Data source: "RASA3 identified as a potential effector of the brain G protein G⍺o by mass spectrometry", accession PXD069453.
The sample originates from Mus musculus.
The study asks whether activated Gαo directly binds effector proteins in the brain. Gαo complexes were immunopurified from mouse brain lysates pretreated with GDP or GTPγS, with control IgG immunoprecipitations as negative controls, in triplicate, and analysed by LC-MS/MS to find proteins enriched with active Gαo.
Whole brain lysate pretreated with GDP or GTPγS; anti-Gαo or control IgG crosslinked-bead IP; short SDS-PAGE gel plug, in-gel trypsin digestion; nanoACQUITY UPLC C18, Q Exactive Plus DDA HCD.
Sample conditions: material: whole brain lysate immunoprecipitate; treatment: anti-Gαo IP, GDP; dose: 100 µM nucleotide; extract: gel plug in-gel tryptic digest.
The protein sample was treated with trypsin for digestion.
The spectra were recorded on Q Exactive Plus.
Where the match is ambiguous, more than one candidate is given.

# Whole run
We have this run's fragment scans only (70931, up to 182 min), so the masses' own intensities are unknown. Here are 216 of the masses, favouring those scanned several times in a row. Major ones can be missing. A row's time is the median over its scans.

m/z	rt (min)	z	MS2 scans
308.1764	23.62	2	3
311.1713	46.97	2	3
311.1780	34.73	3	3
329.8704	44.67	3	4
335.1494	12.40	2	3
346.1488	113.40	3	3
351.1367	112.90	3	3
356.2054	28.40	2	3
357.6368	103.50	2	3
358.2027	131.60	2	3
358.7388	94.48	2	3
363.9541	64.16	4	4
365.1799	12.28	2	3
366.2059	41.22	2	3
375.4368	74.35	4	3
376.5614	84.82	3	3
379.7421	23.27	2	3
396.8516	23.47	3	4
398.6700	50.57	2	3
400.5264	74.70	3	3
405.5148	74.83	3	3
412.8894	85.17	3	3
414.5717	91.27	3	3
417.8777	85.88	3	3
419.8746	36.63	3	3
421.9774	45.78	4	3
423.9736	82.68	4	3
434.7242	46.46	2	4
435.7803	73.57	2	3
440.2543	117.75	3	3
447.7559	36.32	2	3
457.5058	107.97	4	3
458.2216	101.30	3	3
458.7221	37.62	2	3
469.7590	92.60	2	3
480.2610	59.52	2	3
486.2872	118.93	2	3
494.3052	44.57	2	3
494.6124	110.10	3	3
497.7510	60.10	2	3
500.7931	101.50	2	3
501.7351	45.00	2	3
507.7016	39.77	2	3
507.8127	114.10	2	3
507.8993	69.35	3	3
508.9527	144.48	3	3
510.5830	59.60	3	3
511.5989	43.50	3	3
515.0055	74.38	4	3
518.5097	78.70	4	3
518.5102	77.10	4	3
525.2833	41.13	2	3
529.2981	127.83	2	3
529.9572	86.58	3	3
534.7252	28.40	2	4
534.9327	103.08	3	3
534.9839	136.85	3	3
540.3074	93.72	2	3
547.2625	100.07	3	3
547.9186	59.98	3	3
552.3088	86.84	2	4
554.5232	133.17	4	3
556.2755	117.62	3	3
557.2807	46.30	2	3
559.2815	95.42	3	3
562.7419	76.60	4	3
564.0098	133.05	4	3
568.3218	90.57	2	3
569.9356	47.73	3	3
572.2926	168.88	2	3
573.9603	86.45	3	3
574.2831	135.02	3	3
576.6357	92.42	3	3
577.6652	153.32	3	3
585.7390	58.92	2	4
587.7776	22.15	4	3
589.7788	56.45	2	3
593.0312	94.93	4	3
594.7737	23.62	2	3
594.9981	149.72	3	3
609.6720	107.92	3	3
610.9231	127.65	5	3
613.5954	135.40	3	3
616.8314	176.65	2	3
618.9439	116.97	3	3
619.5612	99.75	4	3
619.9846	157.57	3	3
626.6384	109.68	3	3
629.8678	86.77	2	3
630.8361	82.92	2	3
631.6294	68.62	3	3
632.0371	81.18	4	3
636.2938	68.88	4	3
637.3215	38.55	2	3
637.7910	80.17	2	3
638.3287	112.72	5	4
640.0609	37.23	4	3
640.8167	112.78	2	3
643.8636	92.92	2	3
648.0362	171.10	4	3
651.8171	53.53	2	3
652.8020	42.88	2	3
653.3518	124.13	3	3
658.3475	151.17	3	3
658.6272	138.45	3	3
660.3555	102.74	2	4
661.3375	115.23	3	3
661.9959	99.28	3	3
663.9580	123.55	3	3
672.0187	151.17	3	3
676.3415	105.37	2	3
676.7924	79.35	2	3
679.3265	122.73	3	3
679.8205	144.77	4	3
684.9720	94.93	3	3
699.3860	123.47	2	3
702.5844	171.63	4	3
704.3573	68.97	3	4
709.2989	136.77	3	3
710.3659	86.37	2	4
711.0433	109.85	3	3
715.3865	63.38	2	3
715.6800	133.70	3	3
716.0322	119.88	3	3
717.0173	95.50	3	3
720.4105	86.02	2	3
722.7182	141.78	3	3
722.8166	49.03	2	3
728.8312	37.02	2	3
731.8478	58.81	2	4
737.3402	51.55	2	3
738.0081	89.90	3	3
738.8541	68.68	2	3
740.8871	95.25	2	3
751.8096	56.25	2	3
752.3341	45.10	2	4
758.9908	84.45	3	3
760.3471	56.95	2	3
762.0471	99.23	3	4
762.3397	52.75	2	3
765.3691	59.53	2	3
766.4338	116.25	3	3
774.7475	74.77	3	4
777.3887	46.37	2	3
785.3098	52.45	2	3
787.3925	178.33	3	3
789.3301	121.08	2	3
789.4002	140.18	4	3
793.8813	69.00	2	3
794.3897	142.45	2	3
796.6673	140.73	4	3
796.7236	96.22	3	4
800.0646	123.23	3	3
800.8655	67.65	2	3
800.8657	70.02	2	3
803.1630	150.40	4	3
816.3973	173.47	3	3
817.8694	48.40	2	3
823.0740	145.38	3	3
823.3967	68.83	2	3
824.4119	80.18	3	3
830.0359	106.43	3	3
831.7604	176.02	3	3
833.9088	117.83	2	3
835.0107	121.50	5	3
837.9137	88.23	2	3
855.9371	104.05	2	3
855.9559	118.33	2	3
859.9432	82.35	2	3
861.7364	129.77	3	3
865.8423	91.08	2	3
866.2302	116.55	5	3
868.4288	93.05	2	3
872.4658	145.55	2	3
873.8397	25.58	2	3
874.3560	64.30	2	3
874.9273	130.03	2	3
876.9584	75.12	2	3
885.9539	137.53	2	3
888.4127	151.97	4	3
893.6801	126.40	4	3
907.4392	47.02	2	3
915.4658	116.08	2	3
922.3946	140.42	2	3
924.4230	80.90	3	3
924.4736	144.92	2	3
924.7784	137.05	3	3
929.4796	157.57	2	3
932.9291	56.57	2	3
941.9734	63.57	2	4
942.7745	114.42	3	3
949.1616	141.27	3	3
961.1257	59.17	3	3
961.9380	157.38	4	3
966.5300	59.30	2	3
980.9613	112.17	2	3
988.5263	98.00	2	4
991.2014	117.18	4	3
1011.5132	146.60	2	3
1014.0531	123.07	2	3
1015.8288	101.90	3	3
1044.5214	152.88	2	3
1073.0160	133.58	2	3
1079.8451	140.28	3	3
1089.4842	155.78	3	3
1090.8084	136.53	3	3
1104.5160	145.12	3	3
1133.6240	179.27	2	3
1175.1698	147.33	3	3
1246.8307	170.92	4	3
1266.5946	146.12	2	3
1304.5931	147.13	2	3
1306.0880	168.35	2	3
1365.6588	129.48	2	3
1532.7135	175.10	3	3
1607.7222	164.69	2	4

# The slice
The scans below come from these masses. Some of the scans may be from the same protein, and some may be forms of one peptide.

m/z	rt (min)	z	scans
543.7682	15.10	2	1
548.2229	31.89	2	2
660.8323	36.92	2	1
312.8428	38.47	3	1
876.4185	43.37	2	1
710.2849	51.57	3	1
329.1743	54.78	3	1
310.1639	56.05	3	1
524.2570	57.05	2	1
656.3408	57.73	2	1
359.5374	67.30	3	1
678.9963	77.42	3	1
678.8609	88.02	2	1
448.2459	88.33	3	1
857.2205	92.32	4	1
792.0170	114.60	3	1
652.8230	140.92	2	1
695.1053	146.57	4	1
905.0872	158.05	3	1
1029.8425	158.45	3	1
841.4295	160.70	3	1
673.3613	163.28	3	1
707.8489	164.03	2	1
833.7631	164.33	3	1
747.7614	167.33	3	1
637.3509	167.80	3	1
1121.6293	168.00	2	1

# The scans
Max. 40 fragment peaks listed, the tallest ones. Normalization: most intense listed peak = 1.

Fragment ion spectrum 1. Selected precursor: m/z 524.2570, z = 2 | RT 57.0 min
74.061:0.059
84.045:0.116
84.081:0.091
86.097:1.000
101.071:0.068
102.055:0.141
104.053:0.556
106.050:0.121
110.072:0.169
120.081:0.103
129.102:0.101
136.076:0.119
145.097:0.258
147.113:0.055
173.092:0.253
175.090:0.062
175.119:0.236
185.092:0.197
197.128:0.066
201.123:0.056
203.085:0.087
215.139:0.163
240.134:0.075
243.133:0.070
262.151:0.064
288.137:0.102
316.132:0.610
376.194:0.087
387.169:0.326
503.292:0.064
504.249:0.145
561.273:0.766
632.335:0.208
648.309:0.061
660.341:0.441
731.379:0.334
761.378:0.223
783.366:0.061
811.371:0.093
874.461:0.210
What each peak is: 175.12: y(1)+, 262.15: y(2)+, 376.19: y(4)+, 504.25: y(6)+, 561.27: y(7)+, 660.34: y(8)+, 731.38: y(9)+, 104.05: Imm-M
Rank 1: [+43.0058]-AAMAVGGAGGSR
Confidence: fair
Lower-ranked matches: none close

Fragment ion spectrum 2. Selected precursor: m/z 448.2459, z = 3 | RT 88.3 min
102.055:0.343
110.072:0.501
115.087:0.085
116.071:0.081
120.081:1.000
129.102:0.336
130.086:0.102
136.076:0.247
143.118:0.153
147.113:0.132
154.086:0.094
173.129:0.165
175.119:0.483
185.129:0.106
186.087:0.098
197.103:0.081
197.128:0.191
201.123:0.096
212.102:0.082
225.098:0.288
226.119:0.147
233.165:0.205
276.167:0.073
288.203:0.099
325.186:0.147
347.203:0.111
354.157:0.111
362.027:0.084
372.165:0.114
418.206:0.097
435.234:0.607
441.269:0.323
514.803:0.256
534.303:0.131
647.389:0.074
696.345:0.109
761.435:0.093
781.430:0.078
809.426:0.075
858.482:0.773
What each peak is: 175.12: y(1)+, 435.23: y(3)+, 534.30: y(4)+, 647.39: y(5)+, 761.44: y(6)+, 858.48: y(7)+, 696.35: b(6)+, 809.43: b(7)+, 418.21: y(3)-NH3+, 233.17: a(2)+, 781.43: a(7)+, 197.10: internal SH-CO, 197.13: internal VP, 212.10: internal PN, 225.10: internal SH, 325.19: internal PNI, 354.16: internal FSH-H2O, 372.17: internal FSH, 110.07: Imm-H, 120.08: Imm-F, 136.08: Imm-Y
Rank 1: LFSHPNIVPYR
Confidence: firm
Lower-ranked matches: none close

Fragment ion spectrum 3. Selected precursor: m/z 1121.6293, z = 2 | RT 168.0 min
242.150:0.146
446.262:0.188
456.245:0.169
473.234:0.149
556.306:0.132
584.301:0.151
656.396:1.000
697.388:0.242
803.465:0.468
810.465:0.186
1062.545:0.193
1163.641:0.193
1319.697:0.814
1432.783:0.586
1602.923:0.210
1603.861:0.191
What each peak is: 446.26: y(4)+, 656.40: y(6)+, 803.47: y(7)+, 1319.70: y(12)+, 1432.78: y(13)+, 456.25: b(5)+, 697.39: b(8)+, 810.47: b(9)+, 242.15: internal GIA
Rank 1: LIN[+0.9840]GGIAGLIGVTC[+57.0215]VFPIDLAK
Confidence: fair
Lower-ranked matches: none close

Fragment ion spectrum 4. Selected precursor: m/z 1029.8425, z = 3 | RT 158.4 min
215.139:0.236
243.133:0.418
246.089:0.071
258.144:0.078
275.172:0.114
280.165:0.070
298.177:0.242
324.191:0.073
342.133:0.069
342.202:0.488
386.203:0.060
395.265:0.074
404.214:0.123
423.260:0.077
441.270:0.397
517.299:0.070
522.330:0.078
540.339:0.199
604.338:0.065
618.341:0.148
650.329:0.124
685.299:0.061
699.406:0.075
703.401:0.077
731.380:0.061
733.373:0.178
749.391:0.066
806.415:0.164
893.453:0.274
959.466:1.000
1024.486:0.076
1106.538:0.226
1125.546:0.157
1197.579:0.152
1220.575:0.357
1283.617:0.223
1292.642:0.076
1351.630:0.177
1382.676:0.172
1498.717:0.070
What each peak is: 275.17: y(2)+, 404.21: y(3)+, 517.30: y(4)+, 618.34: y(5)+, 733.37: y(6)+, 959.47: y(8)+, 1106.54: y(9)+, 1220.58: y(10)+, 1351.63: y(11)+, 243.13: b(2)+, 342.20: b(3)+, 441.27: b(4)+, 540.34: b(5)+, 703.40: b(6)+, 1292.64: b(12)+, 258.14: y(2)-NH3+, 386.20: y(3)-H2O+, 324.19: b(3)-H2O+, 423.26: b(4)-H2O+, 522.33: b(5)-H2O+, 215.14: a(2)+, 246.09: internal MN, 280.17: internal PVT-H2O, 298.18: internal PVT, 685.30: internal PEDTLE
Rank 1: ELVVVYGTTENSPVTFMNFPEDTLEQK
Confidence: good
Lower-ranked matches: none close

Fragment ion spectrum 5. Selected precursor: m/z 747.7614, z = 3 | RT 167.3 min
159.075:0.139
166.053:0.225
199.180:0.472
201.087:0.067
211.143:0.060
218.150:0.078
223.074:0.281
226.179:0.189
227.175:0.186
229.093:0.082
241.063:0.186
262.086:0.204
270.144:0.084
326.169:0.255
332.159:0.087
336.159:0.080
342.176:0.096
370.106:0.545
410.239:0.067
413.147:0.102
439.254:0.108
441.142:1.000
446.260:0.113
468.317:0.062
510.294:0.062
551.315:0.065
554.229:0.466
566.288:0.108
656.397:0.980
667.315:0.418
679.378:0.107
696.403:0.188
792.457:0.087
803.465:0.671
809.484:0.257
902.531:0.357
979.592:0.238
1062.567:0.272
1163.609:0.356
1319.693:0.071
What each peak is: 218.15: y(2)+, 446.26: y(4)+, 656.40: y(6)+, 803.47: y(7)+, 902.53: y(8)+, 1062.57: y(9)+, 1163.61: y(10)+, 1319.69: y(12)+, 227.18: b(2)+, 696.40: b(8)+, 809.48: b(9)+, 979.59: b(11)+, 551.32: b(6)-NH3+, 679.38: b(8)-NH3+, 792.46: b(9)-NH3+, 199.18: a(2)+, 211.14: internal PI, 229.09: internal NGG, 262.09: internal TC[+57.0215], 326.17: internal PID, 342.18: internal INGG, 439.25: internal PIDL, 510.29: internal PIDLA
Rank 1: LINGGIAGLIGVTC[+57.0215]VFPIDLAK
Confidence: firm
Lower-ranked matches: none close

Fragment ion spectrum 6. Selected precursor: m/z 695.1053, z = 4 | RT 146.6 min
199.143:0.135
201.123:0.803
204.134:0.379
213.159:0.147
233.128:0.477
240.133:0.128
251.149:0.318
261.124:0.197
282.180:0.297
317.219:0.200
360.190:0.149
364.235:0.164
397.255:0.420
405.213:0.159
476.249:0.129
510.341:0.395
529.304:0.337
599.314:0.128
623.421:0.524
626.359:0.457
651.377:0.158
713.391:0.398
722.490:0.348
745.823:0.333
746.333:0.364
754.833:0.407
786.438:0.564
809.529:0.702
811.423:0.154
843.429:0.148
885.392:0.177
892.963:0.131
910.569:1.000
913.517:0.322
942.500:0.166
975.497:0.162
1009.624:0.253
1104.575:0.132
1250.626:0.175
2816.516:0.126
What each peak is: 397.26: y(3)+, 510.34: y(4)+, 623.42: y(5)+, 722.49: y(6)+, 809.53: y(7)+, 910.57: y(8)+, 1009.62: y(9)+, 885.39: b(7)+, 754.83: b(13)++, 745.82: b(13)-H2O++, 201.12: internal VT, 213.16: internal VI, 233.13: internal PY-CO, 251.15: internal LH, 261.12: internal PY, 360.19: internal PYV, 364.24: internal ILH
Rank 1: MPWQNVEHVGDQSPYVTSVILHIK
Confidence: good
Lower-ranked matches: none close

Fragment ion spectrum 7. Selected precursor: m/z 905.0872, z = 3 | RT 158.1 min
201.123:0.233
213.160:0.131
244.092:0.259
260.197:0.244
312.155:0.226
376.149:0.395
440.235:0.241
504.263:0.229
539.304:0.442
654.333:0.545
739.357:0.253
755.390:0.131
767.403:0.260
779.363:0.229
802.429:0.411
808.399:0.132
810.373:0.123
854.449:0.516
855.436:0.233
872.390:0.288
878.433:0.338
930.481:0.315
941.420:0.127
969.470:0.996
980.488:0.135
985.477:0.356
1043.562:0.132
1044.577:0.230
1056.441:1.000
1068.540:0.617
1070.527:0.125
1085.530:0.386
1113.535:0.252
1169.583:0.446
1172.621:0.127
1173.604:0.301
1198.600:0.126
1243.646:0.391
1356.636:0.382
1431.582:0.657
What each peak is: 440.24: y(4)+, 539.30: y(5)+, 654.33: y(6)+, 767.40: y(7)+, 854.45: y(8)+, 969.47: y(9)+, 1068.54: y(10)+, 1169.58: y(11)+, 810.37: b(7)+, 941.42: b(8)+, 1056.44: b(9)+, 1431.58: b(12)+, 201.12: internal SL, 376.15: internal DPY
Rank 1: [-17.0265]-QVFDSLHMDPYDLTVDSLDVHAGR
Confidence: firm
Lower-ranked matches: none close

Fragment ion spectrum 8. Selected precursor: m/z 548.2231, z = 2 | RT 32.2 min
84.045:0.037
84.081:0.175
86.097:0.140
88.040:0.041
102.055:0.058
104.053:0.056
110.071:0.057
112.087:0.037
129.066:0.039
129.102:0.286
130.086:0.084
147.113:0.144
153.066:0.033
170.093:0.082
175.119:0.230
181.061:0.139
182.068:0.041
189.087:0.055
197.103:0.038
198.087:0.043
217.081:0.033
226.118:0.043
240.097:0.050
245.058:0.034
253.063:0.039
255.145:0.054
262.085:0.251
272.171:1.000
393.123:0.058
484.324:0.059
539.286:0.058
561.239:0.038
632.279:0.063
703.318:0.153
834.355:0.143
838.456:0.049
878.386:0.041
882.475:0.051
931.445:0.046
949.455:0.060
What each peak is: no ion series assigned
Rank 1: no peptide assigned

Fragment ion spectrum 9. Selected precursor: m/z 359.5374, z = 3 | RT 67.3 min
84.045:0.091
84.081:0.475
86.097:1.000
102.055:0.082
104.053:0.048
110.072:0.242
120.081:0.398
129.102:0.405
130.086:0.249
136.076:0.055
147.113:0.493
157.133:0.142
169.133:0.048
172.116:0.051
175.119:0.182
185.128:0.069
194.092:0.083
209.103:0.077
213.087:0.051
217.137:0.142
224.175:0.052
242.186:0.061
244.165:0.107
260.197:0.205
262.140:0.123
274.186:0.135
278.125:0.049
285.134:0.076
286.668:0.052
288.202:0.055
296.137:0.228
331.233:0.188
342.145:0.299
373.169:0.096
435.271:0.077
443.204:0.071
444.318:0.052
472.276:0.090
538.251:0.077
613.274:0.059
What each peak is: 147.11: y(1)+, 262.14: y(2)+, 538.25: y(4)+, 242.19: b(2)+, 129.10: y(1)-H2O+, 130.09: y(1)-NH3+, 373.17: y(3)-H2O+, 224.18: b(2)-H2O+, 84.05: Imm-E-H2O, 84.08: Imm-K-NH3, 86.10: Imm-L/I, 102.06: Imm-E, 120.08: Imm-F
Rank 1: KLPVTFEDK
Confidence: firm
Lower-ranked matches: none close

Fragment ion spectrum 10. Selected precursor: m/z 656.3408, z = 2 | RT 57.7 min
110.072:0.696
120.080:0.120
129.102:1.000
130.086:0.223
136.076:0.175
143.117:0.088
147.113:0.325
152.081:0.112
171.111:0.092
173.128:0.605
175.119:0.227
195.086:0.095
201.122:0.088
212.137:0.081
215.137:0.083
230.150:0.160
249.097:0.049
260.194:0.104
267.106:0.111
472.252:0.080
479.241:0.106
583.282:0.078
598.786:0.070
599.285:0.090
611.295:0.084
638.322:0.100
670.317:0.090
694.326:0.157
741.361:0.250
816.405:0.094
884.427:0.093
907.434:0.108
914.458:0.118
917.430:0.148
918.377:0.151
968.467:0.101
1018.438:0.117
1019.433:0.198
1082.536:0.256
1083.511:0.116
What each peak is: 147.11: y(1)+, 260.19: y(2)+, 583.28: y(4)+, 670.32: y(5)+, 741.36: y(6)+, 1082.54: y(9)+, 230.15: b(2)+, 129.10: y(1)-H2O+, 130.09: y(1)-NH3+, 212.14: b(2)-H2O+, 136.08: Imm-Y
Rank 1: TKNNLASC[+57.0215]YLK
Confidence: firm
Lower-ranked matches: none close

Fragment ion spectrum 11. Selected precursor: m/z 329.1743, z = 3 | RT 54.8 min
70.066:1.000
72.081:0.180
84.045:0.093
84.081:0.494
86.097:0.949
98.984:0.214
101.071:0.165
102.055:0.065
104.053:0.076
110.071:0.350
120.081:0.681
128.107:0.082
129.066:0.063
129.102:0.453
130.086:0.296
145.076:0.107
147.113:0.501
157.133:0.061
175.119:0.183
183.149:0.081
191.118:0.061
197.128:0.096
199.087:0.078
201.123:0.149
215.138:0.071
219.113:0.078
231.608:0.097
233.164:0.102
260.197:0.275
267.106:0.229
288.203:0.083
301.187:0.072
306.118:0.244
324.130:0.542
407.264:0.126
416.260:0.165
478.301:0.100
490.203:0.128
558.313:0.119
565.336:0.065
What each peak is: 147.11: y(1)+, 260.20: y(2)+, 407.26: y(3)+, 478.30: y(4)+, 565.34: y(5)+, 267.11: b(2)+, 324.13: b(3)+, 129.10: y(1)-H2O+, 130.09: y(1)-NH3+, 306.12: b(3)-H2O+, 490.20: b(5)-H2O+, 191.12: internal AF-CO, 219.11: internal AF, 70.07: Imm-P, 84.05: Imm-E-H2O, 84.08: Imm-K-NH3, 86.10: Imm-L/I, 102.06: Imm-E, 110.07: Imm-H, 120.08: Imm-F
Rank 1: HEGPSAFLK
Confidence: firm
Lower-ranked matches: none close

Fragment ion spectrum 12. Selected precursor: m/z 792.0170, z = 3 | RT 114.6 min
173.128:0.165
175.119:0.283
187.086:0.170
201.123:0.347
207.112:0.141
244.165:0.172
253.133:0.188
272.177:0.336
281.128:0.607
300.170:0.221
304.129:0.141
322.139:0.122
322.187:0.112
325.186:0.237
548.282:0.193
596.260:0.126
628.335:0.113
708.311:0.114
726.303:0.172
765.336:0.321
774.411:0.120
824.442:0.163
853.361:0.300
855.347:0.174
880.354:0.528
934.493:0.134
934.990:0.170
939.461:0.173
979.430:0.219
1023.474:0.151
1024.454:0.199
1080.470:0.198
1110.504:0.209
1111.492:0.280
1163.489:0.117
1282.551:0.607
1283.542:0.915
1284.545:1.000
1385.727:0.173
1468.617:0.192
What each peak is: 175.12: y(1)+, 322.19: y(2)+, 548.28: y(4)+, 708.31: y(5)+, 765.34: y(6)+, 880.35: y(7)+, 979.43: y(8)+, 1080.47: y(9)+, 1163.49: b(9)-H2O+, 201.12: a(2)+
Rank 1: EVYQYMHETITVN[+0.9840]GC[+57.0215]PEFR
Confidence: good
Lower-ranked matches: none close

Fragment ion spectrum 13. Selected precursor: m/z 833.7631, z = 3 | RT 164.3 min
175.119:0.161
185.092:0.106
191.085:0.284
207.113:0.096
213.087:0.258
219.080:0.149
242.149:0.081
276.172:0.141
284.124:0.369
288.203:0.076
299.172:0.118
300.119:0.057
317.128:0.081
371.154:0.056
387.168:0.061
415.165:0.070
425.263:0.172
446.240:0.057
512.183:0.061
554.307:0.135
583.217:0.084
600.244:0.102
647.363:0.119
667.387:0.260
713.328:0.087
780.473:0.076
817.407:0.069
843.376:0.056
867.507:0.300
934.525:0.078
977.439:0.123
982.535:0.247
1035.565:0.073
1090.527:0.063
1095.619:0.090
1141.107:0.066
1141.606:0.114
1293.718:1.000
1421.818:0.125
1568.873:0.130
What each peak is: 175.12: y(1)+, 288.20: y(2)+, 425.26: y(3)+, 554.31: y(4)+, 667.39: y(5)+, 780.47: y(6)+, 867.51: y(7)+, 982.54: y(8)+, 1095.62: y(9)+, 1293.72: y(11)+, 647.36: y(11)++, 1421.82: y(12)+, 1568.87: y(13)+, 1141.11: y(20)++, 219.08: b(2)+, 191.09: a(2)+, 185.09: internal SP, 213.09: internal PD, 276.17: internal FK, 284.12: internal PDA, 299.17: internal NAL, 300.12: internal SPD, 317.13: internal AMN, 371.15: internal SPDA, 415.17: internal PDAM, 446.24: internal NALF, 600.24: internal PDAMNA, 1141.61: y(20)++ M+1
Rank 1: MSPDAMNALFKPTIDSIIEHLR
Confidence: firm
Lower-ranked matches: none close

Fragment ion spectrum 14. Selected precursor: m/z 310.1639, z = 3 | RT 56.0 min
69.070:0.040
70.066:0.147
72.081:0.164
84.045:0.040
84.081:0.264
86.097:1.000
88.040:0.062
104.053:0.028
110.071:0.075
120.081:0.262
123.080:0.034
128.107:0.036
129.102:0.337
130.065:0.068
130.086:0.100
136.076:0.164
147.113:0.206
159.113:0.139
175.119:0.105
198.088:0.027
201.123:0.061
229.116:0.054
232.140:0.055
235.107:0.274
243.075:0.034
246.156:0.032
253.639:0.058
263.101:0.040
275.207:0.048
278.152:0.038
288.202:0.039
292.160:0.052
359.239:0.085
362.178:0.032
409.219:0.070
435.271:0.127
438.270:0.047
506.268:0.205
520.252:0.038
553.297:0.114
What each peak is: 147.11: y(1)+, 275.21: y(2)+, 438.27: y(3)+, 553.30: y(4)+, 229.12: b(2)+, 129.10: y(1)-H2O+, 130.09: y(1)-NH3+, 201.12: a(2)+, 235.11: internal DF-CO, 263.10: internal DF, 84.08: Imm-K-NH3, 86.10: Imm-L/I, 88.04: Imm-D, 120.08: Imm-F, 136.08: Imm-Y
Rank 1: LDFDYKK
Confidence: firm
Lower-ranked matches: none close

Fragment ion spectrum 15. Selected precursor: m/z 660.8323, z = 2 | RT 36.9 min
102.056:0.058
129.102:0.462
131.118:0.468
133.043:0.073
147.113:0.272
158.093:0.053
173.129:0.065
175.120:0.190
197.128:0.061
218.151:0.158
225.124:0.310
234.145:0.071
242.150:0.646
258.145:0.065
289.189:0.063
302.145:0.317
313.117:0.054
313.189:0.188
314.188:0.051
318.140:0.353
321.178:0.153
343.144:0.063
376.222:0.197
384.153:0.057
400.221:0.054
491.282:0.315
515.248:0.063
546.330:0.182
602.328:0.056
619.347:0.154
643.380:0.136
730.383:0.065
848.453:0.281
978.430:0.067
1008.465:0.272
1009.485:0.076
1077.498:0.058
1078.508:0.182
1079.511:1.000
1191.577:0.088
What each peak is: 147.11: y(1)+, 234.15: y(2)+, 321.18: y(3)+, 491.28: y(5)+, 619.35: y(6)+, 848.45: y(8)+, 1008.47: y(9)+, 1079.51: y(10)+, 242.15: b(2)+, 313.19: b(3)+, 129.10: y(1)-H2O+, 730.38: y(7)-NH3+, 225.12: b(2)-NH3+, 258.15: internal GLS, 133.04: Imm-C(cam)
Rank 1: IQAC[+57.0215]TQQGLSSK
Confidence: firm
Lower-ranked matches: none close

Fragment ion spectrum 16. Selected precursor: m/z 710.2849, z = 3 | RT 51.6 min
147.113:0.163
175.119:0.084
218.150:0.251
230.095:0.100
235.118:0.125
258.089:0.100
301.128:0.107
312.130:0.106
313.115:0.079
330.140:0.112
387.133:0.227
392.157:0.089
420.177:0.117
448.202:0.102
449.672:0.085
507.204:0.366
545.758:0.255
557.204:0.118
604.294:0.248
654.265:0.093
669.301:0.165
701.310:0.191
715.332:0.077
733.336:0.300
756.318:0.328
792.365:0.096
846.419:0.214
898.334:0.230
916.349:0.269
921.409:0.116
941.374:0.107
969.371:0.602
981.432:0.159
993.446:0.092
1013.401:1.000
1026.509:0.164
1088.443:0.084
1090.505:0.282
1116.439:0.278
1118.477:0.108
What each peak is: 147.11: y(1)+, 756.32: y(7)+, 916.35: y(8)+, 1013.40: y(9)+, 507.20: y(9)++, 654.27: b(6)+, 392.16: b(7)++, 898.33: b(8)+, 449.67: b(8)++, 969.37: b(9)+, 1116.44: b(10)+, 941.37: a(9)+, 1088.44: a(10)+, 230.10: internal PC[+57.0215]-CO, 258.09: internal PC[+57.0215]
Rank 1: LHGEGC[+57.0215]EDAFPC[+57.0215]SSTC[+57.0215]SSK
Confidence: good
Lower-ranked matches: none close
Likely also present: QGGSPM[+15.9949]IEGVDDAK (2+), giving 218.15: y(2)+, 330.14: b(4)+, 448.20: y(4)+, 604.29: y(6)+, 733.34: y(7)+, 846.42: y(8)+, 1090.51: y(10)+

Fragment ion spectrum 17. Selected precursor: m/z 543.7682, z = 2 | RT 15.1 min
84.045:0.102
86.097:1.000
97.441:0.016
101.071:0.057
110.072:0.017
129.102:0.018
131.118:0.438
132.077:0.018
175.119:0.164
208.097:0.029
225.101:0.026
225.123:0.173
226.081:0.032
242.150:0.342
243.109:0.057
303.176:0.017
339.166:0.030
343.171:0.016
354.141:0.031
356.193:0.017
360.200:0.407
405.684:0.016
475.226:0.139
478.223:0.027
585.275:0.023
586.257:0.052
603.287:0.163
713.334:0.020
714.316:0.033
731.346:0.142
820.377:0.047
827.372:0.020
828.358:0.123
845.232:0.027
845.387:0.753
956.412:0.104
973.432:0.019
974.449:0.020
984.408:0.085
What each peak is: 175.12: y(1)+, 303.18: y(2)+, 360.20: y(3)+, 475.23: y(4)+, 603.29: y(5)+, 731.35: y(6)+, 845.39: y(7)+, 242.15: b(2)+, 356.19: b(3)+, 343.17: y(3)-NH3+, 586.26: y(5)-NH3+, 714.32: y(6)-NH3+, 828.36: y(7)-NH3+, 956.41: y(8)-NH3+, 225.12: b(2)-NH3+, 339.17: b(3)-NH3+, 243.11: internal QN, 84.05: Imm-Q-NH3, 86.10: Imm-L/I, 101.07: Imm-Q
Rank 1: LQNQQN[+0.9840]GQR
Confidence: firm
Lower-ranked matches: none close

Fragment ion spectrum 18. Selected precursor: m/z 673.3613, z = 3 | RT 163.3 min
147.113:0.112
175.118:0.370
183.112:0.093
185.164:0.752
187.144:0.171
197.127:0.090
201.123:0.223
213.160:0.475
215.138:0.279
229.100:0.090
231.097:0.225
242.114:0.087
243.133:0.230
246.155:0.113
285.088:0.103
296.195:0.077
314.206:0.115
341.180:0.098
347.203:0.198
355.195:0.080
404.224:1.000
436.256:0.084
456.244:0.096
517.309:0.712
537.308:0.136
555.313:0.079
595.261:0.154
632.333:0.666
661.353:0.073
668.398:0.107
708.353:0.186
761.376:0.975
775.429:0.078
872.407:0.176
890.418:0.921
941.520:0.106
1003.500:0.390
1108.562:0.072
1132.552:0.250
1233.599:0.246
What each peak is: 175.12: y(1)+, 246.16: y(2)+, 347.20: y(3)+, 404.22: y(4)+, 517.31: y(5)+, 632.33: y(6)+, 761.38: y(7)+, 890.42: y(8)+, 1003.50: y(9)+, 1132.55: y(10)+, 1233.60: y(11)+, 213.16: b(2)+, 314.21: b(3)+, 872.41: y(8)-H2O+, 708.35: y(13)-H2O++, 296.20: b(3)-H2O+, 668.40: b(7)-H2O+, 185.16: a(2)+, 183.11: internal VT-H2O, 187.14: internal TL-CO, 197.13: internal TL-H2O, 201.12: internal VT, 215.14: internal TL, 231.10: internal TE, 243.13: internal EL
Rank 1: LVTLSATVTELEEDLGTAR
Confidence: firm
Lower-ranked matches: none close

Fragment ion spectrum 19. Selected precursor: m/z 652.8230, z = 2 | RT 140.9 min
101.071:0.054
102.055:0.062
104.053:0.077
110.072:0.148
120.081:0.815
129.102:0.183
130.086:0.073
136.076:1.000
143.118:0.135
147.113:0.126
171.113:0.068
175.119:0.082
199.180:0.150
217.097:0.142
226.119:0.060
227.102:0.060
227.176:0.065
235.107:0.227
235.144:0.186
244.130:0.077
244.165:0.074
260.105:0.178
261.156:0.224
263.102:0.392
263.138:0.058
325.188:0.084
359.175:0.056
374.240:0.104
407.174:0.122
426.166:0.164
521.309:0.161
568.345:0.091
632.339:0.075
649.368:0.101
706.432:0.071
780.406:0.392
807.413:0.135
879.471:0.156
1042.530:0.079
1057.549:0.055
What each peak is: 147.11: y(1)+, 261.16: y(2)+, 374.24: y(3)+, 521.31: y(4)+, 649.37: y(5)+, 325.19: y(5)++, 780.41: y(6)+, 879.47: y(7)+, 1042.53: y(8)+, 263.10: b(2)+, 426.17: b(3)+, 129.10: y(1)-H2O+, 130.09: y(1)-NH3+, 244.13: y(2)-NH3+, 632.34: y(5)-NH3+, 235.11: a(2)+, 235.14: internal YV-CO, 260.11: internal MQ, 263.14: internal YV, 359.18: internal VMQ, 407.17: internal MQF, 101.07: Imm-Q, 104.05: Imm-M, 120.08: Imm-F, 136.08: Imm-Y
Rank 1: FDYVMQFLNK
Confidence: firm
Lower-ranked matches: none close

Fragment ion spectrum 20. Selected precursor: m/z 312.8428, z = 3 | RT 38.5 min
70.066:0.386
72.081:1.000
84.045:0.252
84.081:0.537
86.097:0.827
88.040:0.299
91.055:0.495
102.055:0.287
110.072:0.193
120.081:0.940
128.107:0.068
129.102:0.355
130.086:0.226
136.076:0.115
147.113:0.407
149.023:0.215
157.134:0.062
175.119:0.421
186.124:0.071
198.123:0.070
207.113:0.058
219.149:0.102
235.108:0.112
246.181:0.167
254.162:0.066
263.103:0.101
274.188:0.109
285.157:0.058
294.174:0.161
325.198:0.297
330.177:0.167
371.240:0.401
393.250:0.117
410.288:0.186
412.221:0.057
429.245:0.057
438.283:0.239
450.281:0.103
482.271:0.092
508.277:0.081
What each peak is: 147.11: y(1)+, 246.18: y(2)+, 393.25: y(3)+, 508.28: y(4)+, 330.18: b(3)+, 429.25: b(4)+, 129.10: y(1)-H2O+, 130.09: y(1)-NH3+, 198.12: b(2)-H2O+, 412.22: b(4)-NH3+, 72.08: Imm-V, 84.08: Imm-K-NH3, 88.04: Imm-D, 120.08: Imm-F
Rank 1: KSNVDFVK
Confidence: firm
Lower-ranked matches: none close

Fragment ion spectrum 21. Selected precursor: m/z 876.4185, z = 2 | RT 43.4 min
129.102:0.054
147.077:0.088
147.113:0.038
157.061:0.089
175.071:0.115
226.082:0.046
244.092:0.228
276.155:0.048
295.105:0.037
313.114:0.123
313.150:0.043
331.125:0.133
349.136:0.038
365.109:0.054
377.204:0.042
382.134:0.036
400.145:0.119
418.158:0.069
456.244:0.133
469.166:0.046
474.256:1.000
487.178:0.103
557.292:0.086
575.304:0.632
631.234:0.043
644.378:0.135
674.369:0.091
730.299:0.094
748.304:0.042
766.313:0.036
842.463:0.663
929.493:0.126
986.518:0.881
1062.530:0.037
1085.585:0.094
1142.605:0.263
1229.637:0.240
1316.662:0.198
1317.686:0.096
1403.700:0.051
What each peak is: 147.11: y(1)+, 276.16: y(2)+, 377.20: y(3)+, 474.26: y(4)+, 575.30: y(5)+, 674.37: y(6)+, 842.46: y(8)+, 929.49: y(9)+, 986.52: y(10)+, 1085.59: y(11)+, 1142.61: y(12)+, 1229.64: y(13)+, 1316.66: y(14)+, 1403.70: y(15)+, 175.07: b(2)+, 349.14: b(4)+, 129.10: y(1)-H2O+, 456.24: y(4)-H2O+, 557.29: y(5)-H2O+, 157.06: b(2)-H2O+, 244.09: b(3)-H2O+, 331.13: b(4)-H2O+, 418.16: b(5)-H2O+, 748.30: b(9)-H2O+, 147.08: a(2)+, 313.15: internal GSPA
Rank 1: SSSSSSSGVGSPAVTPTEK
Confidence: firm
Lower-ranked matches: none close

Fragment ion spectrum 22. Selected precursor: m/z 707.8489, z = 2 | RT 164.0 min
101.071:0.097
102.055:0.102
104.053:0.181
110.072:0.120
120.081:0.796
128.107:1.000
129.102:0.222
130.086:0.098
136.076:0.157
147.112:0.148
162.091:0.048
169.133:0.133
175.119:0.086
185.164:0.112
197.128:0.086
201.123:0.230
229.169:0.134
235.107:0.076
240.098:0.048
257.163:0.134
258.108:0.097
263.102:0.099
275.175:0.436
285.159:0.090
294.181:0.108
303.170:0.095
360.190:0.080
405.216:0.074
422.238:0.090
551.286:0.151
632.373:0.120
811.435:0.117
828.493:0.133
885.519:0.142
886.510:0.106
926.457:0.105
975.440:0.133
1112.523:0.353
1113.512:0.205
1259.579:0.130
What each peak is: 147.11: y(1)+, 294.18: y(2)+, 422.24: y(3)+, 551.29: y(4)+, 811.44: y(6)+, 926.46: y(7)+, 1112.52: y(9)+, 303.17: b(2)+, 360.19: b(3)+, 129.10: y(1)-H2O+, 130.09: y(1)-NH3+, 405.22: y(3)-NH3+, 285.16: b(2)-H2O+, 975.44: b(8)-H2O+, 128.11: a(1)+, 275.18: a(2)+, 235.11: internal DF-CO, 240.10: internal EQ-H2O, 258.11: internal EQ, 263.10: internal DF, 101.07: Imm-Q, 102.06: Imm-E, 120.08: Imm-F
Rank 1: [+42.0106]-IFGEDFIEQFK
Confidence: fair
Lower-ranked matches: none close

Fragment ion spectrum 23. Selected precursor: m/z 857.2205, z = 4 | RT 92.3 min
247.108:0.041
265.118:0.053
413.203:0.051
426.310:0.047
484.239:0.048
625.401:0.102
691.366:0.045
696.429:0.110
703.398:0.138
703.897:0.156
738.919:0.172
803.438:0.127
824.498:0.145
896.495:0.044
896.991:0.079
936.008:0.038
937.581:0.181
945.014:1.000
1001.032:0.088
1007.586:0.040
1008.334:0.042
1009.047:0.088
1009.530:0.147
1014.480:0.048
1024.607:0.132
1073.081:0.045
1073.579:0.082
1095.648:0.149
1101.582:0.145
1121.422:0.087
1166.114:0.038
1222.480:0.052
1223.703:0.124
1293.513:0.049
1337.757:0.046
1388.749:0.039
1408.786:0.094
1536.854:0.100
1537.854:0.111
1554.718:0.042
What each peak is: 703.40: y(13)++, 738.92: y(14)++, 803.44: y(15)++, 896.50: y(17)++, 945.01: y(18)++, 1009.05: y(19)++, 1073.08: y(21)++, 1101.58: y(22)++, 426.31: b(4)+, 625.40: b(6)+, 696.43: b(7)+, 824.50: b(8)+, 937.58: b(9)+, 1024.61: b(10)+, 1095.65: b(11)+, 1223.70: b(12)+, 1337.76: b(14)+, 1408.79: b(15)+, 1536.85: b(16)+, 1388.75: y(13)-NH3+, 936.01: y(18)-H2O++, 1007.59: b(10)-NH3+, 413.20: internal PSVE, 484.24: internal PSVEA, 703.90: y(13)++ M+1, 896.99: y(17)++ M+1, 1073.58: y(21)++ M+1, 1537.85: b(16)+ M+1
Rank 1: KILAAQAQLSAQGGAQPSVEAPAPPRPTATQLTR with an M+1 precursor
Confidence: good
Lower-ranked matches: none close

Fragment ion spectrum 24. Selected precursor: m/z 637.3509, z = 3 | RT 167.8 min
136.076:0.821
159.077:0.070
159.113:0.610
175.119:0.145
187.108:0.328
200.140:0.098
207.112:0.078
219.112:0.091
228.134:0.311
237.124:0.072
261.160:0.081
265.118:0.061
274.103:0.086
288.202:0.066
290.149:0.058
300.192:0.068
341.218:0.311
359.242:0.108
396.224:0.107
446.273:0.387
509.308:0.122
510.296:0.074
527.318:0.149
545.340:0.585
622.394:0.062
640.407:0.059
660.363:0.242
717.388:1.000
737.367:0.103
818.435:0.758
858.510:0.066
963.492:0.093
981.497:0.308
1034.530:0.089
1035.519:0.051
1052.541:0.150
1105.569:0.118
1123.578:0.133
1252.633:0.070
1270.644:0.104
What each peak is: 175.12: y(1)+, 288.20: y(2)+, 359.24: y(3)+, 446.27: y(4)+, 545.34: y(5)+, 660.36: y(6)+, 717.39: y(7)+, 818.44: y(8)+, 981.50: y(9)+, 1052.54: y(10)+, 1123.58: y(11)+, 1270.64: y(12)+, 187.11: b(2)+, 300.19: b(3)+, 527.32: b(5)+, 640.41: b(6)+, 858.51: b(8)+, 963.49: y(9)-H2O+, 1034.53: y(10)-H2O+, 1035.52: y(10)-NH3+, 1105.57: y(11)-H2O+, 1252.63: y(12)-H2O+, 396.22: b(4)-H2O+, 509.31: b(5)-H2O+, 510.30: b(5)-NH3+, 622.39: b(6)-H2O+, 159.11: a(2)+, 159.08: internal TG, 200.14: internal IN-CO, 219.11: internal FA, 228.13: internal IN, 237.12: internal YT-CO, 261.16: internal LF, 265.12: internal YT, 274.10: internal TGD, 290.15: internal FAA, 341.22: internal INL, 136.08: Imm-Y
Rank 1: SVINLLFAAYTGDVSALR
Confidence: firm
Lower-ranked matches: none close

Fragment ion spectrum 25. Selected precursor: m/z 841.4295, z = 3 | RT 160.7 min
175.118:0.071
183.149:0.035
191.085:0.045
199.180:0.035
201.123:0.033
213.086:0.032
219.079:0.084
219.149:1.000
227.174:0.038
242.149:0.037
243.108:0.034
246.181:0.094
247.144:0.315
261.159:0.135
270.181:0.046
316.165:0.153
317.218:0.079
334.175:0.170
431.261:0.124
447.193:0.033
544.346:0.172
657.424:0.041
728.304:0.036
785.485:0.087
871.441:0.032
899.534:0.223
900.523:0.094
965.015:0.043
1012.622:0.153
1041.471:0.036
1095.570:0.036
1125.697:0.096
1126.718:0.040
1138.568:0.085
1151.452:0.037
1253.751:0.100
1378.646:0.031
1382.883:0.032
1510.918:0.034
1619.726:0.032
What each peak is: 246.18: y(2)+, 317.22: y(3)+, 431.26: y(4)+, 544.35: y(5)+, 657.42: y(6)+, 785.49: y(7)+, 899.53: y(8)+, 1012.62: y(9)+, 1125.70: y(10)+, 1253.75: y(11)+, 965.02: y(17)++, 1138.57: y(20)++, 247.14: b(2)+, 334.18: b(3)+, 316.17: b(3)-H2O+, 219.15: a(2)+, 191.09: internal SM-CO, 199.18: internal LL-CO, 219.08: internal SM, 227.17: internal LL, 242.15: internal QL, 243.11: internal NQ, 447.19: internal VSME
Rank 1: FVSMETDSDEKQLLNQILNAVK
Confidence: firm
Lower-ranked matches: none close

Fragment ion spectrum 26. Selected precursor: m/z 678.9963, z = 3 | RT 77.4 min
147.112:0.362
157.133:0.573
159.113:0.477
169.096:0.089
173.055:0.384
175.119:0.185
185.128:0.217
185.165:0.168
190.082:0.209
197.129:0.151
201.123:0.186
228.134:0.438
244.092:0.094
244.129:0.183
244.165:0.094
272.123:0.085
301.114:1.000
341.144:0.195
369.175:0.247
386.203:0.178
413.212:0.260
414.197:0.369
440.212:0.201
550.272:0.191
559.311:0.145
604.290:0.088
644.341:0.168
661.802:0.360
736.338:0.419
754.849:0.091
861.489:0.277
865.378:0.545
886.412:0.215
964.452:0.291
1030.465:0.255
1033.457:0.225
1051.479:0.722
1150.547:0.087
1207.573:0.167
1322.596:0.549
What each peak is: 147.11: y(1)+, 413.21: y(3)+, 550.27: y(4)+, 736.34: y(6)+, 865.38: y(7)+, 964.45: y(8)+, 1051.48: y(9)+, 1150.55: y(10)+, 1207.57: y(11)+, 604.29: y(11)++, 1322.60: y(12)+, 661.80: y(12)++, 754.85: y(14)++, 173.06: b(2)+, 301.11: b(3)+, 414.20: b(4)+, 386.20: a(4)+, 201.12: internal LS, 244.09: internal DQ, 244.13: internal GVS, 272.12: internal VN[+0.9840]G
Rank 1: GDQLLSVN[+0.9840]GVSVEGEHHEK
Confidence: firm
Lower-ranked matches: none close

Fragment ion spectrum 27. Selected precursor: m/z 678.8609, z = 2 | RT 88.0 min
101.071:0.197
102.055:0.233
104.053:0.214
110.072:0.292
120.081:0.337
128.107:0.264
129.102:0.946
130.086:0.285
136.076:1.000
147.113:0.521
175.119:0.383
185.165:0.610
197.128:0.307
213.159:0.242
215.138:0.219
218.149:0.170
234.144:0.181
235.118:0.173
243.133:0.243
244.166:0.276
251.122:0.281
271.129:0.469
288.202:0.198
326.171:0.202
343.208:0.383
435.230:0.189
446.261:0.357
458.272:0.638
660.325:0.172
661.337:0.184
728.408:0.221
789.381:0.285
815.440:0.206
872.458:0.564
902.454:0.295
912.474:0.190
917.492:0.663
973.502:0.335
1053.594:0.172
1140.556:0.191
What each peak is: 175.12: y(1)+, 343.21: y(3)+, 728.41: y(8)+, 815.44: y(9)+, 872.46: y(10)+, 973.50: y(11)+, 271.13: b(2)+, 128.11: a(1)+, 243.13: a(2)+
Rank 1: [+42.0106]-LDLTGSGGTAVPAR
Confidence: fair
Lower-ranked matches: none close

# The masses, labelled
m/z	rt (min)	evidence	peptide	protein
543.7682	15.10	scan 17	LQNQQN[+0.9840]GQR	Slc25a22
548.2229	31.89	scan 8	unknown	-
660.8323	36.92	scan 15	IQAC[+57.0215]TQQGLSSK	Fry
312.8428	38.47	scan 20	KSNVDFVK	Hspa12a
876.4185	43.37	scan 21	SSSSSSSGVGSPAVTPTEK	Srgap3
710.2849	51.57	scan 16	LHGEGC[+57.0215]EDAFPC[+57.0215]SSTC[+57.0215]SSK	Inpp4a
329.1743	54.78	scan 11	HEGPSAFLK	Slc25a22
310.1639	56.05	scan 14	LDFDYKK	Sh3gl2 (or a close relative)
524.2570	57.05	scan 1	[+43.0058]-AAMAVGGAGGSR (uncertain)	Prmt5, if the peptide is right
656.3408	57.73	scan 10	TKNNLASC[+57.0215]YLK	Klc1 (or a close relative)
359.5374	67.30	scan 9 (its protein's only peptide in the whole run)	KLPVTFEDK	Itsn1 (or a close relative) (rests on one peptide)
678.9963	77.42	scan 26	GDQLLSVN[+0.9840]GVSVEGEHHEK	Lin7a (or a close relative)
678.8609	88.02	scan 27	[+42.0106]-LDLTGSGGTAVPAR (uncertain)	Hspa12a, if the peptide is right
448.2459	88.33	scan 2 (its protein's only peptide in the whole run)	LFSHPNIVPYR	Strada (rests on one peptide)
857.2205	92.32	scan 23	KILAAQAQLSAQGGAQPSVEAPAPPRPTATQLTR with an M+1 precursor	Slc25a22
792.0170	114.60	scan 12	EVYQYMHETITVN[+0.9840]GC[+57.0215]PEFR	Lin7a
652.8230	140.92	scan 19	FDYVMQFLNK	Gls
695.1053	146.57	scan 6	MPWQNVEHVGDQSPYVTSVILHIK	Vps53
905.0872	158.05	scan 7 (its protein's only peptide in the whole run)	[-17.0265]-QVFDSLHMDPYDLTVDSLDVHAGR	Ampd3 (rests on one peptide)
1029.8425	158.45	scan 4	ELVVVYGTTENSPVTFMNFPEDTLEQK	Acsf2
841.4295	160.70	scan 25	FVSMETDSDEKQLLNQILNAVK	Arfgef3
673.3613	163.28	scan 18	LVTLSATVTELEEDLGTAR	Ppfia4
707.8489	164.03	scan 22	[+42.0106]-IFGEDFIEQFK (uncertain)	Hspa12a, if the peptide is right
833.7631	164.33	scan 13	MSPDAMNALFKPTIDSIIEHLR	Hspa12a
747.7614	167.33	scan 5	LINGGIAGLIGVTC[+57.0215]VFPIDLAK	Slc25a22
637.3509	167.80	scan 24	SVINLLFAAYTGDVSALR	Gls
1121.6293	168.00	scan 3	LIN[+0.9840]GGIAGLIGVTC[+57.0215]VFPIDLAK (uncertain)	Slc25a22, if the peptide is right

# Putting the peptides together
- Scans 5, 11, 17 and 23: 4 peptides of Mitochondrial glutamate carrier 1 (Slc25a22, Q9D6M3). These scans cover residues 12-33, 36-44, 142-175 and 278-286 of its 323 residues. Scan 3 may belong here too.
- Scans 12 and 26: 2 peptides of Protein lin-7 homolog A (Lin7a, Q8JZS0). These scans cover residues 67-85 and 152-170 of its 233 residues. 1 of the peptides could also come from a close relative.
- Scans 13 and 20: 2 peptides of Heat shock 70 kDa protein 12A (Hspa12a, Q8K0U4). These scans cover residues 427-434 and 443-464 of its 675 residues. Scans 22 and 27 may belong here too.
- Scans 19 and 24: 2 peptides of Glutaminase kidney isoform, mitochondrial (Gls, D3Z7P3). These scans cover residues 360-369 and 558-575 of its 674 residues.